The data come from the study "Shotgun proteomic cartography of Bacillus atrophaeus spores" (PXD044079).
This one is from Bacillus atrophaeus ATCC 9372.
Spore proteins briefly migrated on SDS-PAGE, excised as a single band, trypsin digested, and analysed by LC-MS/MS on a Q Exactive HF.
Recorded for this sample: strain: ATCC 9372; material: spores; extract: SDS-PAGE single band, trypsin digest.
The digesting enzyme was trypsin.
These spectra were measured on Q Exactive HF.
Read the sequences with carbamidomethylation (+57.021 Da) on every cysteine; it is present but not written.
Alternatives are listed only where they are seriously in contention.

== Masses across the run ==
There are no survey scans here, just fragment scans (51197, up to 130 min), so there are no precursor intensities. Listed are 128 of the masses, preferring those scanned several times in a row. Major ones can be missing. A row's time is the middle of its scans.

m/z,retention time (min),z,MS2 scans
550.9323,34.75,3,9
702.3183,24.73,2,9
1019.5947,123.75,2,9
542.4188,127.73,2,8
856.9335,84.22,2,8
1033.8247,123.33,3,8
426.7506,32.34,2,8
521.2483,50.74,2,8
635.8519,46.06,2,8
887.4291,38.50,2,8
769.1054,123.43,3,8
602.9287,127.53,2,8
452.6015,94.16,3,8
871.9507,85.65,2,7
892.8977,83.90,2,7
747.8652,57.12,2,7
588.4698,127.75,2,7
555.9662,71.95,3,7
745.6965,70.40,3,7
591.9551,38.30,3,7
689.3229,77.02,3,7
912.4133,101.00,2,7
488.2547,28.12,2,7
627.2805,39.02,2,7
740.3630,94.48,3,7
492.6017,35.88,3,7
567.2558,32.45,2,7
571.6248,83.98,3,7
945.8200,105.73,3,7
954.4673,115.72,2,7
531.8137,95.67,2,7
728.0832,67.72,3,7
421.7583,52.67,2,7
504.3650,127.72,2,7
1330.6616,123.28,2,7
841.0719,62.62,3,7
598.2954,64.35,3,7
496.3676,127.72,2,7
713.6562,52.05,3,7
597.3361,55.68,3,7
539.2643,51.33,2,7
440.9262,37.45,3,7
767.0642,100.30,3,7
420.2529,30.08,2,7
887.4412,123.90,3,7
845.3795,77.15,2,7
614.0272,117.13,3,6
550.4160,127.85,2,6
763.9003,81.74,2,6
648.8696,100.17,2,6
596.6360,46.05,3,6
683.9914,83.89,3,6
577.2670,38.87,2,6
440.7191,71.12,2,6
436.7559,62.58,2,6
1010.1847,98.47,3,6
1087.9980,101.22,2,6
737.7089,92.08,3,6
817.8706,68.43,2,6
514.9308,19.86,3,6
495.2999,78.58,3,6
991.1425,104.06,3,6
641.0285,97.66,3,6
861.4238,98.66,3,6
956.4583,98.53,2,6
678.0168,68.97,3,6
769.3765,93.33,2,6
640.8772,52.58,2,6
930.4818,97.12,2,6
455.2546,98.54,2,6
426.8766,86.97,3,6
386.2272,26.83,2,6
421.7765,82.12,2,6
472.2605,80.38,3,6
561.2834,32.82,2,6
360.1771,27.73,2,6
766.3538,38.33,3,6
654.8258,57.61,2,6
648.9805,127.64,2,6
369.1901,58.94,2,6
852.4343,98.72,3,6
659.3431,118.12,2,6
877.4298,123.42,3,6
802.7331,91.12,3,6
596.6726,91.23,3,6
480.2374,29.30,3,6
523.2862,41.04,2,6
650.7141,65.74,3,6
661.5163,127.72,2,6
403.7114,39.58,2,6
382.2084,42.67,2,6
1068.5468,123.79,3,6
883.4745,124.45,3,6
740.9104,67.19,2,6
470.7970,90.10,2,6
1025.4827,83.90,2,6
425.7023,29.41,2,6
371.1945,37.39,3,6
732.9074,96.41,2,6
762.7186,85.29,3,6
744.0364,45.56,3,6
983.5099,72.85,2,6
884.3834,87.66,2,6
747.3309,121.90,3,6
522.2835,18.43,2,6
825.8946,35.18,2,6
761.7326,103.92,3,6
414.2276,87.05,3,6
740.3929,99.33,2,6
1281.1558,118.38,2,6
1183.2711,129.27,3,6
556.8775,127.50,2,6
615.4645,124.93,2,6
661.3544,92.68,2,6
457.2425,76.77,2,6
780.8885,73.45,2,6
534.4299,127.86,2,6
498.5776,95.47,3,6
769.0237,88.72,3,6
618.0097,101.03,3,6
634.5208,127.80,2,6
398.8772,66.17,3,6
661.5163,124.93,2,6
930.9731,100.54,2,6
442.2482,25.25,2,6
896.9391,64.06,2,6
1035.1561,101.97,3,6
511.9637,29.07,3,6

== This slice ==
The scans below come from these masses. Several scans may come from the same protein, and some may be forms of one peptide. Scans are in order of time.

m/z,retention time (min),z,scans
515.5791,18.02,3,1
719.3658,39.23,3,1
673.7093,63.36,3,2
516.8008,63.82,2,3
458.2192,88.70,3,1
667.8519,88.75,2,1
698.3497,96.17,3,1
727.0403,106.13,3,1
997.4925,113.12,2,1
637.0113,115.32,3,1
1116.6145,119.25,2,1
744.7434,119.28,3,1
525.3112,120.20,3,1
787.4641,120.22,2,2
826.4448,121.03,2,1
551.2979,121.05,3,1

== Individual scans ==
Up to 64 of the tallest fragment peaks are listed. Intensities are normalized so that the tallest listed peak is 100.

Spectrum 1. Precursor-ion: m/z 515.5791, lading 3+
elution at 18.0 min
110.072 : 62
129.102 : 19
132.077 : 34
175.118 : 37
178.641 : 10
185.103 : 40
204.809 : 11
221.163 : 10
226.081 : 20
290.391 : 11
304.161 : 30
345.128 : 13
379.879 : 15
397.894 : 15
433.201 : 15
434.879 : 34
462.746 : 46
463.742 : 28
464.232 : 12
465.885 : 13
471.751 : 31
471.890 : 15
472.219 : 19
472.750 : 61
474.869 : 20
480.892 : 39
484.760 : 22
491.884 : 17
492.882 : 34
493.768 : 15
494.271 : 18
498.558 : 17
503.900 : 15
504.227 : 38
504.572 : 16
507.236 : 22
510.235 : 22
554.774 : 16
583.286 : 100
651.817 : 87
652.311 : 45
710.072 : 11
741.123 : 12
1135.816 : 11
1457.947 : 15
Call: NQHGYLAGRDEER
Certainty: 99%
Source protein: L,D-carboxypeptidase (BATR1942_04170, A0ABM5LV58)
Fragment ions: 110.072 is H immonium; 175.118 is y1; 226.081 is b2-NH3; 304.161 is y2; 433.201 is y3; 434.879 is y11^3; 464.232 is y8-H2O^2; 554.774 is y9^2; 583.286 is y10^2; 651.817 is y11^2

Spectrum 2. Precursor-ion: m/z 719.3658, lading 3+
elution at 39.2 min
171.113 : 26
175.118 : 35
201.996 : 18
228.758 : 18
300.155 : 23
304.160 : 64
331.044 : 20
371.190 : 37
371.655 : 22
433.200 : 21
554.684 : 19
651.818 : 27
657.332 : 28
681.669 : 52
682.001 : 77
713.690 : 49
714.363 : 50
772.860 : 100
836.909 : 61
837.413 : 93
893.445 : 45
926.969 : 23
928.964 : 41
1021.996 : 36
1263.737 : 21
Relative to scan 1, this peptide measures about 611.36 Da heavier. The peaks in common include scan 1's y1, y2, y3 and y11^2.
Call: IGEALKNQHGYLAGRDEER
Certainty: 99%
Source protein: L,D-carboxypeptidase (BATR1942_04170, A0ABM5LV58)
Fragment ions: 171.113 is b2; 175.118 is y1; 300.155 is b3; 304.160 is y2; 371.190 is b4; 433.200 is y3; 651.818 is y11^2; 681.669 is y18^3; 682.001 is y18^3 M+1; 713.690 is precursor-NH3^3; 772.860 is y13^2; 836.909 is y14^2; 837.413 is y14^2 M+1; 893.445 is y15^2; 926.969 is b17^2; 928.964 is y16^2; 1021.996 is y18^2

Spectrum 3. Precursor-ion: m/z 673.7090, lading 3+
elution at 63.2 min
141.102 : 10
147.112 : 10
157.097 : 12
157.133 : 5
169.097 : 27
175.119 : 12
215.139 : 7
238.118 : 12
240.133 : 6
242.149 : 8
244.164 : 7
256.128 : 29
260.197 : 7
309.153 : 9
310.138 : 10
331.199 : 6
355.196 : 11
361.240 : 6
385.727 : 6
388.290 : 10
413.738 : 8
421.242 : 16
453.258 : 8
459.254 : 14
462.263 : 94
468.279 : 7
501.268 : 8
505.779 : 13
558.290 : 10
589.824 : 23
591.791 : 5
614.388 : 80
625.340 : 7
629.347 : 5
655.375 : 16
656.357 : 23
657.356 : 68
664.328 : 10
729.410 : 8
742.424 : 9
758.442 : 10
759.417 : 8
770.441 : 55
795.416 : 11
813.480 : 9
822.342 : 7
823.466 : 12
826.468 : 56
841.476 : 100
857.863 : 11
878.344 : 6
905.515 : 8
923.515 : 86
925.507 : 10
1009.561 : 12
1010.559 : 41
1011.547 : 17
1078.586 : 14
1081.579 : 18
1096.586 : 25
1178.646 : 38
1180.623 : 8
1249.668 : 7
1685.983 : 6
Call: KGDTVGVIAPASPPDPEKLK
Certainty: 99%
Source protein: L,D-carboxypeptidase (BATR1942_04170, A0ABM5LV58)
Fragment ions: 147.112 is y1; 157.097 is internal VG; 169.097 is b2-NH3; 238.118 is internal PAS-H2O; 240.133 is internal APA; 256.128 is internal PAS; 260.197 is y2; 310.138 is internal PPD; 355.196 is internal PEK; 385.727 is b8^2; 388.290 is y3; 413.738 is y7^2; 421.242 is b9^2; 453.258 is y8-H2O^2; 462.263 is y8^2; 468.279 is internal PEKL; 501.268 is b5; 505.779 is y9^2; 558.290 is b6; 589.824 is y11^2; 614.388 is y5; 625.340 is y12^2; 657.356 is b7; 664.328 is internal PPDPEK; 729.410 is y6; 770.441 is b8; 813.480 is a9; 823.466 is b9-H2O; 826.468 is y7; 841.476 is b9; 905.515 is y8-H2O; 923.515 is y8; 1009.561 is b11; 1010.559 is y9; 1078.586 is b12-H2O; 1081.579 is y10; 1096.586 is b12; 1178.646 is y11; 1249.668 is y12

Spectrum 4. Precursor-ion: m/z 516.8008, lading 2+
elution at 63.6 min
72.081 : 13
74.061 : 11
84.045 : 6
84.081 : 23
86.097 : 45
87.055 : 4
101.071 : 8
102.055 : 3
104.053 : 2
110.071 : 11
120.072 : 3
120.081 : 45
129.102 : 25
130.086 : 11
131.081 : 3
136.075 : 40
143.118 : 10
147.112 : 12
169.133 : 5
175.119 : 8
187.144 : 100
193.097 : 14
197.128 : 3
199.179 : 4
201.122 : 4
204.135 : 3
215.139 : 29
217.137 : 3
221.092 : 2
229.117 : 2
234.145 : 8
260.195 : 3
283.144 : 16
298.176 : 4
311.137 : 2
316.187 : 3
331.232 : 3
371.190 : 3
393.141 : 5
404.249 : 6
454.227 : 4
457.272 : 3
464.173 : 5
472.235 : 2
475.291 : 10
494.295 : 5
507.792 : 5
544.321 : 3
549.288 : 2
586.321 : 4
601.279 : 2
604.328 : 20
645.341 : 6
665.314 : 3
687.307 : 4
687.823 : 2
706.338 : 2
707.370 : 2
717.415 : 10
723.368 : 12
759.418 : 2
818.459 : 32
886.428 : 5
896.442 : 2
Call: TLTIEAGISK
Certainty: 99%
Source protein: L,D-carboxypeptidase (BATR1942_04170, A0ABM5LV58)
Fragment ions: 74.061 is a1; 84.045 is E-H2O immonium; 84.081 is K-NH3 immonium; 86.097 is L/I immonium; 102.055 is E immonium; 129.102 is y1-H2O; 130.086 is y1-NH3; 147.112 is y1; 187.144 is a2; 197.128 is b2-H2O; 201.122 is internal IS; 215.139 is b2; 234.145 is y2; 298.176 is b3-H2O; 316.187 is b3; 371.190 is internal IEAG; 404.249 is y4; 457.272 is y5-H2O; 475.291 is y5; 507.792 is precursor-H2O^2; 586.321 is y6-H2O; 604.328 is y6; 717.415 is y7; 818.459 is y8

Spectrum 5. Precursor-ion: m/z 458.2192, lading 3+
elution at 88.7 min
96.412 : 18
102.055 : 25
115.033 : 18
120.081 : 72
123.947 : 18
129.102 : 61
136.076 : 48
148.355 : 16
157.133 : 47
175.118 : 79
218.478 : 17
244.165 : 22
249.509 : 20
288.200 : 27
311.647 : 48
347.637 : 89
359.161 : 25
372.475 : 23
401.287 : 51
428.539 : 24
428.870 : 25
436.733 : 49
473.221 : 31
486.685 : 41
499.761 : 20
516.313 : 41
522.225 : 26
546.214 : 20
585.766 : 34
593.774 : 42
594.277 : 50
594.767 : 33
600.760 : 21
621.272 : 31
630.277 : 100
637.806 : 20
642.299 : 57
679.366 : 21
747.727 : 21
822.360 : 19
Call: IAQDIDYDIIR and a calcium ion in place of two protons (+37.947 Da), position not fixed by the fragments
Certainty: 90%
Source protein: L,D-carboxypeptidase (BATR1942_04170, A0ABM5LV58)
Fragment ions: 136.076 is Y immonium; 157.133 is a2; 175.118 is y1; 288.200 is y2; 401.287 is y3; 473.221 is y7^2; 516.313 is y4; 522.225 is y8-NH3^2; 585.766 is y9-H2O^2; 594.767 is y9^2; 621.272 is y10-H2O^2; 630.277 is y10^2; 679.366 is y5

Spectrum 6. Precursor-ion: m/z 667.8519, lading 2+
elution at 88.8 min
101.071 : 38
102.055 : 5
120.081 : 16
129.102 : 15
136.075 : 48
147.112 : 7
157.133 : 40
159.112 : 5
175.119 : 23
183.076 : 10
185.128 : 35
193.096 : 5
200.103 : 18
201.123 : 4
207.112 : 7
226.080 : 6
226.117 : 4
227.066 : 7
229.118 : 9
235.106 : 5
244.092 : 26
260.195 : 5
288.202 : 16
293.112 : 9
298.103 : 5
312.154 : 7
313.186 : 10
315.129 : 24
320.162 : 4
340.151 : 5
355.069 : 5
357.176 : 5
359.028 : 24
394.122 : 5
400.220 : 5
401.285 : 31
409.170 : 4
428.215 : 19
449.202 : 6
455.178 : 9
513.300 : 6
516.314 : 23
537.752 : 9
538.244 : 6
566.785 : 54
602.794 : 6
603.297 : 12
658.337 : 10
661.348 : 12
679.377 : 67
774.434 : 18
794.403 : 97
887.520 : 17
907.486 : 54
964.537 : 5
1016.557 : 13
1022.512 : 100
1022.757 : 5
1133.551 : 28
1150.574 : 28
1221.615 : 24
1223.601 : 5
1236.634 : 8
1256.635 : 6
Against scan 5, the neutral mass is about 37.95 Da lighter. The peaks in common include scan 5's y1, y2, y3, y4 and y5.
Call: IAQDIDYDIIR
Certainty: 99%
Source protein: L,D-carboxypeptidase (BATR1942_04170, A0ABM5LV58)
Fragment ions: 101.071 is Q immonium; 136.075 is Y immonium; 157.133 is a2; 175.119 is y1; 185.128 is b2; 200.103 is internal AQ; 201.123 is internal DI-CO; 229.118 is internal DI; 244.092 is internal QD; 288.202 is y2; 313.186 is b3; 315.129 is internal AQD; 357.176 is internal QDI; 394.122 is internal DYD; 400.220 is a4; 401.285 is y3; 428.215 is b4; 516.314 is y4; 566.785 is y9-H2O^2; 602.794 is y10-NH3^2; 679.377 is y5; 794.403 is y6; 907.486 is y7; 1022.512 is y8; 1133.551 is y9-NH3; 1150.574 is y9; 1221.615 is y10

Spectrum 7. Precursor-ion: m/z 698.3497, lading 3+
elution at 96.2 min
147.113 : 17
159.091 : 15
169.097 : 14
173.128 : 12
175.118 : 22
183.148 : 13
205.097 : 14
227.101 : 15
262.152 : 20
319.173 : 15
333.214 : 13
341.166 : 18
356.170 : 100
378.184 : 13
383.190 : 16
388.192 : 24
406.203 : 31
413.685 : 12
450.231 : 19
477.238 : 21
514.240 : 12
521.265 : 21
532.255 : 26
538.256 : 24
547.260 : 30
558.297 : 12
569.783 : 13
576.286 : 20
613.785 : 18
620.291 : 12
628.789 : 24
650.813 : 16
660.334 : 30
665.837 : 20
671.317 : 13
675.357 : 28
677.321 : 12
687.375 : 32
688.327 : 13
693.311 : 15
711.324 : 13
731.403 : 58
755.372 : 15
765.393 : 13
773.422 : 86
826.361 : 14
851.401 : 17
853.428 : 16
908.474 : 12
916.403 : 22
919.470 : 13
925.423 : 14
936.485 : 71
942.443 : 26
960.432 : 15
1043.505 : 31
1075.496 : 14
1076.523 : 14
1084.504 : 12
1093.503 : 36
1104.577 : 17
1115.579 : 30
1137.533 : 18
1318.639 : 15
Call: no confident match

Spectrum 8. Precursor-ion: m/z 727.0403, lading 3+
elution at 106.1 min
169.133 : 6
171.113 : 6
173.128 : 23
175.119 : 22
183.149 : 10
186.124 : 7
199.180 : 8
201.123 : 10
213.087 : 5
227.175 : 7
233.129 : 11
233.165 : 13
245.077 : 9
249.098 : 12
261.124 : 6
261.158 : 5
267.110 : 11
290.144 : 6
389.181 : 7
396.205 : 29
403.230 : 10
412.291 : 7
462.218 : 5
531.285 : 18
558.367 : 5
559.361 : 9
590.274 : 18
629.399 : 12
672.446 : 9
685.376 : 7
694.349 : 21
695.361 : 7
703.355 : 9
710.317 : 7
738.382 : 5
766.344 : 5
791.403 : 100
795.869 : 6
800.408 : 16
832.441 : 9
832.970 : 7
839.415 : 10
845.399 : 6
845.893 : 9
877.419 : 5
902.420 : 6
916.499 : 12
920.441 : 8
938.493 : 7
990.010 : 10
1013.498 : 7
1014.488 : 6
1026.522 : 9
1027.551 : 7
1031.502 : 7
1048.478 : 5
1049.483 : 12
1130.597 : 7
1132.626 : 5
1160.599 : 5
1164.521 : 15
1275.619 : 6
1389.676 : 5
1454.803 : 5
Call: GKLLFIEDVDEEPYQIDR
Certainty: 90%
Source protein: L,D-carboxypeptidase (BATR1942_04170, A0ABM5LV58)
Fragment ions: 175.119 is y1; 186.124 is b2; 199.180 is internal LL-CO; 227.175 is internal LL; 233.129 is internal PY-CO; 233.165 is internal LF-CO; 245.077 is internal ED; 261.124 is internal PY; 261.158 is internal LF; 290.144 is y2; 389.181 is internal PYQ; 396.205 is y6^2; 403.230 is y3; 412.291 is b4; 531.285 is y4; 559.361 is b5; 672.446 is b6; 694.349 is y5; 791.403 is y6; 902.420 is y7-H2O; 916.499 is b8; 920.441 is y7; 1049.483 is y8; 1130.597 is b10; 1164.521 is y9

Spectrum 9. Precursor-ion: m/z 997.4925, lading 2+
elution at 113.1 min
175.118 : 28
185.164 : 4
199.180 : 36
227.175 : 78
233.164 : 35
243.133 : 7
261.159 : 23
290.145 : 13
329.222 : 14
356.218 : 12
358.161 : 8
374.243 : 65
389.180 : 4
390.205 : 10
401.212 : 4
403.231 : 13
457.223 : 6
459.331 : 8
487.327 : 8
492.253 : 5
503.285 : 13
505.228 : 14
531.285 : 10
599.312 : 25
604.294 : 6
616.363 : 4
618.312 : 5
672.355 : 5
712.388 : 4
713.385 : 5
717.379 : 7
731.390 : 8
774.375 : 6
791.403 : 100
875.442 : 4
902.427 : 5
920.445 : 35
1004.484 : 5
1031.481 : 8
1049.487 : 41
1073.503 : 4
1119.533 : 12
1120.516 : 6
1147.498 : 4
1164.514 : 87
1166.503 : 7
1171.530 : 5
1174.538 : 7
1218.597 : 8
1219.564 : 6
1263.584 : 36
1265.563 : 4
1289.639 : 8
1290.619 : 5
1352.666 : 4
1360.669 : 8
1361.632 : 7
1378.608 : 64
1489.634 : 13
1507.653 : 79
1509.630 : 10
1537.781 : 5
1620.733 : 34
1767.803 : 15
Relative to scan 8, the neutral mass is about 185.13 Da lighter. Recurring here: that scan's y1, y2, y3, y4, y6, y7, y8 and y9. Shifted by that mass: scan 8's b6 to 487.327 (b4 here).
Call: LLFIEDVDEEPYQIDR
Certainty: 99%
Source protein: L,D-carboxypeptidase (BATR1942_04170, A0ABM5LV58)
Fragment ions: 175.118 is y1; 199.180 is a2; 227.175 is b2; 233.164 is internal LF-CO; 243.133 is internal IE; 261.159 is internal LF; 290.145 is y2; 358.161 is internal IED; 374.243 is b3; 389.180 is internal PYQ; 403.231 is y3; 459.331 is a4; 487.327 is b4; 503.285 is internal LFIE; 505.228 is internal FIED; 531.285 is y4; 616.363 is b5; 713.385 is b6-H2O; 731.390 is b6; 774.375 is y6-NH3; 791.403 is y6; 902.427 is y7-H2O; 920.445 is y7; 1031.481 is y8-H2O; 1049.487 is y8; 1147.498 is y9-NH3; 1164.514 is y9; 1263.584 is y10; 1378.608 is y11; 1489.634 is y12-H2O; 1507.653 is y12; 1620.733 is y13; 1767.803 is y14

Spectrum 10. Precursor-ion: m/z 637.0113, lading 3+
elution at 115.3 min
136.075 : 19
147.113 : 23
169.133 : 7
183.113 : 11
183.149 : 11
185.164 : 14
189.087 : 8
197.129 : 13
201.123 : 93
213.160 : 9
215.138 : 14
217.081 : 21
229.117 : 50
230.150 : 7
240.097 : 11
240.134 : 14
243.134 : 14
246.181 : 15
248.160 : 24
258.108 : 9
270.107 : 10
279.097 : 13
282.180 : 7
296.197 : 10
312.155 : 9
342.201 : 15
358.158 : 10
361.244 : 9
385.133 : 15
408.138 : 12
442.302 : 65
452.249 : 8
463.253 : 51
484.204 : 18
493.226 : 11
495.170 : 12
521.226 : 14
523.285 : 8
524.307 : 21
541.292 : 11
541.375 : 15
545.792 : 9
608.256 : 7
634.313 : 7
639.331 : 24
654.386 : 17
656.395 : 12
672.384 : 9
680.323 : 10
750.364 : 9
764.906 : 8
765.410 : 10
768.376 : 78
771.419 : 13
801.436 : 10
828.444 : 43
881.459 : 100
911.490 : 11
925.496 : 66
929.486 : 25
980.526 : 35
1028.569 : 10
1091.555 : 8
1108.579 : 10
Call: EKSLTLEQVIEDYITK
Certainty: 99%
Source protein: L,D-carboxypeptidase (BATR1942_04170, A0ABM5LV58)
Fragment ions: 136.075 is Y immonium; 147.113 is y1; 230.150 is a2; 240.134 is b2-H2O; 248.160 is y2; 358.158 is internal IED; 361.244 is y3; 408.138 is internal EDY; 493.226 is internal DYIT; 521.226 is internal IEDY; 524.307 is y4; 541.292 is b5-H2O; 545.792 is y9-H2O^2; 639.331 is y5; 654.386 is b6-H2O; 672.384 is b6; 750.364 is y6-H2O; 768.376 is y6; 801.436 is b7; 881.459 is y7; 911.490 is b8-H2O; 929.486 is b8; 980.526 is y8; 1028.569 is b9; 1091.555 is y9-NH3; 1108.579 is y9
Likely also present: DLLSEYDFPGDDVPVVK, charge 3, m/z 636.65; its peaks: 229.117 is b2; 246.181 is y2; 342.201 is b3; 442.302 is y4; 656.395 is y6; 771.419 is y7; 828.444 is y8; 925.496 is y9

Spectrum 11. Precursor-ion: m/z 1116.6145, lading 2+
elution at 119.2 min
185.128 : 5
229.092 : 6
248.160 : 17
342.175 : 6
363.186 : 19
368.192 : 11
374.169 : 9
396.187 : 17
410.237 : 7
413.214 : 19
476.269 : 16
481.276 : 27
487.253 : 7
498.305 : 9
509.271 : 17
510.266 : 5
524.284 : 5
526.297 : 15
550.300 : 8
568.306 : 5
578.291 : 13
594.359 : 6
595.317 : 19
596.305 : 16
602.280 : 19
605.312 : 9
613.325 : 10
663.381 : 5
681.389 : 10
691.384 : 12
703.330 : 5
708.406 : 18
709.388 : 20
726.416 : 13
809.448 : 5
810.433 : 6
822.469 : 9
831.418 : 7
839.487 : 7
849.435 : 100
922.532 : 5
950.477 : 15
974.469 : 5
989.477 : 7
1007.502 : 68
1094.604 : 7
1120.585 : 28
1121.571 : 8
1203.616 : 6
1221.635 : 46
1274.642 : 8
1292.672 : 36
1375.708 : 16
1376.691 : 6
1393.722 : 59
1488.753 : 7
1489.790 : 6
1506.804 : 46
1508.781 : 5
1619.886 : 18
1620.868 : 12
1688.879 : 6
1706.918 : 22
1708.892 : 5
Call: LAGGNLSLLTATLGTPFEIDTK
Certainty: 99%
Source protein: L,D-carboxypeptidase (BATR1942_04170, A0ABM5LV58)
Fragment ions: 185.128 is b2; 229.092 is internal GGN; 248.160 is y2; 342.175 is internal GGNL; 363.186 is y3; 374.169 is internal PFE; 396.187 is b5-NH3; 413.214 is b5; 476.269 is y4; 487.253 is internal PFEI; 498.305 is a6; 509.271 is b6-NH3; 526.297 is b6; 595.317 is b7-H2O; 596.305 is b7-NH3; 602.280 is internal PFEID; 605.312 is y5; 613.325 is b7; 703.330 is internal PFEIDT; 708.406 is b8-H2O; 709.388 is b8-NH3; 726.416 is b8; 822.469 is b9-NH3; 831.418 is y7-H2O; 839.487 is b9; 849.435 is y7; 922.532 is b10-H2O; 950.477 is y8; 1007.502 is y9; 1120.585 is y10; 1203.616 is y11-H2O; 1221.635 is y11; 1292.672 is y12; 1375.708 is y13-H2O; 1376.691 is y13-NH3; 1393.722 is y13; 1489.790 is y14-NH3; 1506.804 is y14; 1619.886 is y15; 1706.918 is y16

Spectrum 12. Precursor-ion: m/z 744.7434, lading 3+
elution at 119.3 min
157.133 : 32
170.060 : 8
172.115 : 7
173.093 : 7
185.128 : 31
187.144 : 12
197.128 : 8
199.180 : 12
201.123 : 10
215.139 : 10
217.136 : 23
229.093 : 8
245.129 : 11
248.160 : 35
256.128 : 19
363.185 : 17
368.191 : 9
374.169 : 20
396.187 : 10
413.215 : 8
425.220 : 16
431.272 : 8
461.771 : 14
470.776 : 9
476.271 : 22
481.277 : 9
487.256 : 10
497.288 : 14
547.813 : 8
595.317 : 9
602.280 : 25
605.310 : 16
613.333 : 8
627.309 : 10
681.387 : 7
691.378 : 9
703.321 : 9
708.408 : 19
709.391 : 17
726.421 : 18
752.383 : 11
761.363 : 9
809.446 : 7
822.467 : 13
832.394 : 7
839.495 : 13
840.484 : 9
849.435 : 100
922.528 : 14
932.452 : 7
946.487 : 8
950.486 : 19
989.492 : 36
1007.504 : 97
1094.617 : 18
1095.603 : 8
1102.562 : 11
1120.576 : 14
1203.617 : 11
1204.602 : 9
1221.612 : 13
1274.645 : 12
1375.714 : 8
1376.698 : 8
Same neutral mass as scan 11, at another charge and at about the same time. Shared peaks include scan 11's y2, y3, y4, y5, y7, y8, y9 and y10.
Call: LAGGNLSLLTATLGTPFEIDTK
Certainty: 99%
Source protein: L,D-carboxypeptidase (BATR1942_04170, A0ABM5LV58)
Fragment ions: 157.133 is a2; 173.093 is y3-H2O^2; 185.128 is b2; 187.144 is internal LT-CO; 197.128 is internal LT-H2O; 201.123 is internal LS; 215.139 is internal LT; 229.093 is internal GGN; 245.129 is internal PF; 248.160 is y2; 256.128 is internal GTP; 363.185 is y3; 374.169 is internal PFE; 396.187 is b5-NH3; 413.215 is b5; 425.220 is y7^2; 476.271 is y4; 487.256 is internal PFEI; 595.317 is b7-H2O; 602.280 is internal PFEID; 605.310 is y5; 613.333 is b7; 708.408 is b8-H2O; 709.391 is b8-NH3; 726.421 is b8; 752.383 is y6; 822.467 is b9-NH3; 839.495 is b9; 849.435 is y7; 922.528 is b10-H2O; 950.486 is y8; 989.492 is y9-H2O; 1007.504 is y9; 1094.617 is b12-H2O; 1095.603 is b12-NH3; 1102.562 is y10-H2O; 1120.576 is y10; 1203.617 is y11-H2O; 1204.602 is y11-NH3; 1274.645 is y12-H2O; 1375.714 is y13-H2O; 1376.698 is y13-NH3

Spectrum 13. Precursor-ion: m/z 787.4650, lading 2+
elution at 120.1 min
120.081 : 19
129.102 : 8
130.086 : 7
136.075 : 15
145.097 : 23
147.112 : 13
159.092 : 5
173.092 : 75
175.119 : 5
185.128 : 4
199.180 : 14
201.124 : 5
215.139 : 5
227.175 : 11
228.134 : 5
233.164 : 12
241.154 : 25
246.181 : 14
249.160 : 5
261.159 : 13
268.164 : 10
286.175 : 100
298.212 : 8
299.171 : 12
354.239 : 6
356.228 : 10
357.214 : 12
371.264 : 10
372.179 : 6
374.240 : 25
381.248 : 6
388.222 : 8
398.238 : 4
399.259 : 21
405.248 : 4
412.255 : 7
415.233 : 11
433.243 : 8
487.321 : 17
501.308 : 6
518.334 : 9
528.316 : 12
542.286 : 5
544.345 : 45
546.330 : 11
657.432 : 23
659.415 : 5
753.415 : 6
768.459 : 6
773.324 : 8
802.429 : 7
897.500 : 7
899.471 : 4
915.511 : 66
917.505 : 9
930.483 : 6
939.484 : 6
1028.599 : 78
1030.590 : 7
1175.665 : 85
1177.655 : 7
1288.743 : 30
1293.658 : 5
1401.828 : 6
Call: TALLFLEELGLQVK
Certainty: 99%
Source protein: L,D-carboxypeptidase (BATR1942_04170, A0ABM5LV58)
Fragment ions: 120.081 is F immonium; 129.102 is y1-H2O; 130.086 is y1-NH3; 145.097 is a2; 147.112 is y1; 173.092 is b2; 185.128 is internal AL; 199.180 is internal LL-CO; 227.175 is internal LL; 228.134 is internal QV; 233.164 is internal LF-CO; 246.181 is y2; 261.159 is internal LF; 268.164 is b3-H2O; 286.175 is b3; 298.212 is internal ALL; 299.171 is internal GLQ; 356.228 is y3-H2O; 357.214 is y3-NH3; 371.264 is a4; 372.179 is internal LEE; 374.240 is y3; 381.248 is b4-H2O; 398.238 is internal GLQV; 399.259 is b4; 412.255 is internal LGLQ; 487.321 is y4; 518.334 is a5; 528.316 is b5-H2O; 544.345 is y5; 546.330 is b5; 657.432 is y6; 659.415 is b6; 768.459 is y7-H2O; 897.500 is y8-H2O; 899.471 is b8-H2O; 915.511 is y8; 917.505 is b8; 1028.599 is y9; 1030.590 is b9; 1175.665 is y10; 1288.743 is y11; 1401.828 is y12

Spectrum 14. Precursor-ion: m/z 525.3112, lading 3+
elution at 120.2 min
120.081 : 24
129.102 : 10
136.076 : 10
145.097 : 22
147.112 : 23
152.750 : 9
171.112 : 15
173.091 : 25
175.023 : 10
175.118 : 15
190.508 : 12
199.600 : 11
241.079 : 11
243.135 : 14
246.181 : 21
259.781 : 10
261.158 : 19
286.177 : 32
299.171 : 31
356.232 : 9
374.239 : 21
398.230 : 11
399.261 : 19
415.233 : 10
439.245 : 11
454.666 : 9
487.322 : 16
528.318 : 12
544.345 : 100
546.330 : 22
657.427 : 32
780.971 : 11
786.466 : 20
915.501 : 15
Same neutral mass as scan 13, in a different charge state and at about the same time. Recurring here: scan 13's b5, y1, y2, y3, y4, y5, y6 and y8.
Call: TALLFLEELGLQVK
Certainty: 99%
Source protein: L,D-carboxypeptidase (BATR1942_04170, A0ABM5LV58)
Fragment ions: 120.081 is F immonium; 129.102 is y1-H2O; 145.097 is a2; 147.112 is y1; 171.112 is internal LG; 173.091 is b2; 243.135 is internal LE; 246.181 is y2; 261.158 is internal LF; 286.177 is b3; 299.171 is internal GLQ; 374.239 is y3; 399.261 is b4; 487.322 is y4; 528.318 is b5-H2O; 544.345 is y5; 546.330 is b5; 657.427 is y6; 786.466 is y7; 915.501 is y8

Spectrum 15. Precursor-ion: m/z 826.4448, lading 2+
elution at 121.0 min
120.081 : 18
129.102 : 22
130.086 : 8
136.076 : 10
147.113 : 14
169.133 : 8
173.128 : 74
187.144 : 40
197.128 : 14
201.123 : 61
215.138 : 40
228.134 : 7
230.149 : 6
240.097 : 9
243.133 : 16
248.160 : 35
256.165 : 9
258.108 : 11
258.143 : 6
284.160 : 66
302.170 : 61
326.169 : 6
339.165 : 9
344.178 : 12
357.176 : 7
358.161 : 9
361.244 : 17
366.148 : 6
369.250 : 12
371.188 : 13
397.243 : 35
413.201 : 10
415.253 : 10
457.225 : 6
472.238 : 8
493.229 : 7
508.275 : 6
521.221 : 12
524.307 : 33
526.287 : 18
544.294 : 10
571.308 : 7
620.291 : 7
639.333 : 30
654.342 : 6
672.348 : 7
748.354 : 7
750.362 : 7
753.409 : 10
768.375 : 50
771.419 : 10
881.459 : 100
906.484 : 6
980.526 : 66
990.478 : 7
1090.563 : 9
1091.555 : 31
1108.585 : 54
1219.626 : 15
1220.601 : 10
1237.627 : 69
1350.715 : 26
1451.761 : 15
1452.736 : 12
Relative to scan 10, the neutral mass is about 257.14 Da lighter. Recurring here: that scan's y2, y3, y4, y5, y6, y7, y8 and y9. Shifted by that mass: scan 10's b6 to 415.253 (b4 here), b7 to 544.294 (b5 here), b8 to 672.348 (b6 here), b9 to 771.419 (b7 here).
Call: SLTLEQVIEDYITK
Certainty: 99%
Source protein: L,D-carboxypeptidase (BATR1942_04170, A0ABM5LV58)
Fragment ions: 129.102 is y1-H2O; 130.086 is y1-NH3; 136.076 is Y immonium; 147.113 is y1; 173.128 is a2; 187.144 is internal LT-CO; 197.128 is internal LT-H2O; 201.123 is b2; 215.138 is internal LT; 228.134 is internal QV; 230.149 is y2-H2O; 240.097 is internal EQ-H2O; 243.133 is internal LE; 248.160 is y2; 258.108 is internal EQ; 284.160 is b3-H2O; 302.170 is b3; 326.169 is internal TLE-H2O; 339.165 is internal EQV-H2O; 344.178 is internal TLE; 357.176 is internal EQV; 358.161 is internal IED; 361.244 is y3; 371.188 is internal LEQ; 397.243 is b4-H2O; 415.253 is b4; 457.225 is internal VIED; 472.238 is internal TLEQ; 493.229 is internal DYIT; 521.221 is internal IEDY; 524.307 is y4; 526.287 is b5-H2O; 544.294 is b5; 639.333 is y5; 654.342 is b6-H2O; 672.348 is b6; 750.362 is y6-H2O; 753.409 is b7-H2O; 768.375 is y6; 771.419 is b7; 881.459 is y7; 980.526 is y8; 1091.555 is y9-NH3; 1108.585 is y9; 1219.626 is y10-H2O; 1220.601 is y10-NH3; 1237.627 is y10; 1350.715 is y11; 1451.761 is y12

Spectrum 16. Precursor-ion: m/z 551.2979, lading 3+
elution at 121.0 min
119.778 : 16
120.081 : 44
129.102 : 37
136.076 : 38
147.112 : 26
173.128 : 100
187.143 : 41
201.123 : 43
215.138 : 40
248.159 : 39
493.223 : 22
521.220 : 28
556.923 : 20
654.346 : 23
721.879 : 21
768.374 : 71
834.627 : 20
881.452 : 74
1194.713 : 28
Same neutral mass as scan 15, at another charge and at about the same time. Shared peaks include scan 15's b2, y1, y2, y6 and y7.
Call: SLTLEQVIEDYITK
Certainty: 90%
Source protein: L,D-carboxypeptidase (BATR1942_04170, A0ABM5LV58)
Fragment ions: 129.102 is y1-H2O; 136.076 is Y immonium; 147.112 is y1; 173.128 is a2; 187.143 is internal LT-CO; 201.123 is b2; 215.138 is internal LT; 248.159 is y2; 521.220 is internal IEDY; 654.346 is b6-H2O; 768.374 is y6; 881.452 is y7

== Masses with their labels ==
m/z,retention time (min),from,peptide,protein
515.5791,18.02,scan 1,NQHGYLAGRDEER,"L,D-carboxypeptidase (A0ABM5LV58)"
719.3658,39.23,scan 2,IGEALKNQHGYLAGRDEER,"L,D-carboxypeptidase (A0ABM5LV58)"
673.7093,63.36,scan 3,KGDTVGVIAPASPPDPEKLK,"L,D-carboxypeptidase (A0ABM5LV58)"
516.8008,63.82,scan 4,TLTIEAGISK,"L,D-carboxypeptidase (A0ABM5LV58)"
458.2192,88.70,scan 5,IAQDIDYDIIR with a calcium ion in place of two protons (+37.947 Da) (unlocalised),"L,D-carboxypeptidase (A0ABM5LV58)"
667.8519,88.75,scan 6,IAQDIDYDIIR,"L,D-carboxypeptidase (A0ABM5LV58)"
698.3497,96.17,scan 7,no label,-
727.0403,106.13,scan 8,GKLLFIEDVDEEPYQIDR,"L,D-carboxypeptidase (A0ABM5LV58)"
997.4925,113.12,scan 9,LLFIEDVDEEPYQIDR,"L,D-carboxypeptidase (A0ABM5LV58)"
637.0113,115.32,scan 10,EKSLTLEQVIEDYITK,"L,D-carboxypeptidase (A0ABM5LV58)"
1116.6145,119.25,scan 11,LAGGNLSLLTATLGTPFEIDTK,"L,D-carboxypeptidase (A0ABM5LV58)"
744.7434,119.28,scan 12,LAGGNLSLLTATLGTPFEIDTK,"L,D-carboxypeptidase (A0ABM5LV58)"
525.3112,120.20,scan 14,TALLFLEELGLQVK,"L,D-carboxypeptidase (A0ABM5LV58)"
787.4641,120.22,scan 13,TALLFLEELGLQVK,"L,D-carboxypeptidase (A0ABM5LV58)"
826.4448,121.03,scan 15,SLTLEQVIEDYITK,"L,D-carboxypeptidase (A0ABM5LV58)"
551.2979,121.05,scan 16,SLTLEQVIEDYITK,"L,D-carboxypeptidase (A0ABM5LV58)"

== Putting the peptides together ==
- Scans 1, 2, 3, 4, 5, 6, 8, 9, 10, 11, 12, 13, 14, 15 and 16: 11 peptides of L,D-carboxypeptidase (BATR1942_04170, A0ABM5LV58). These scans cover residues 10-62, 90-100, 180-219, 250-265 and 299-308 of its 313 residues.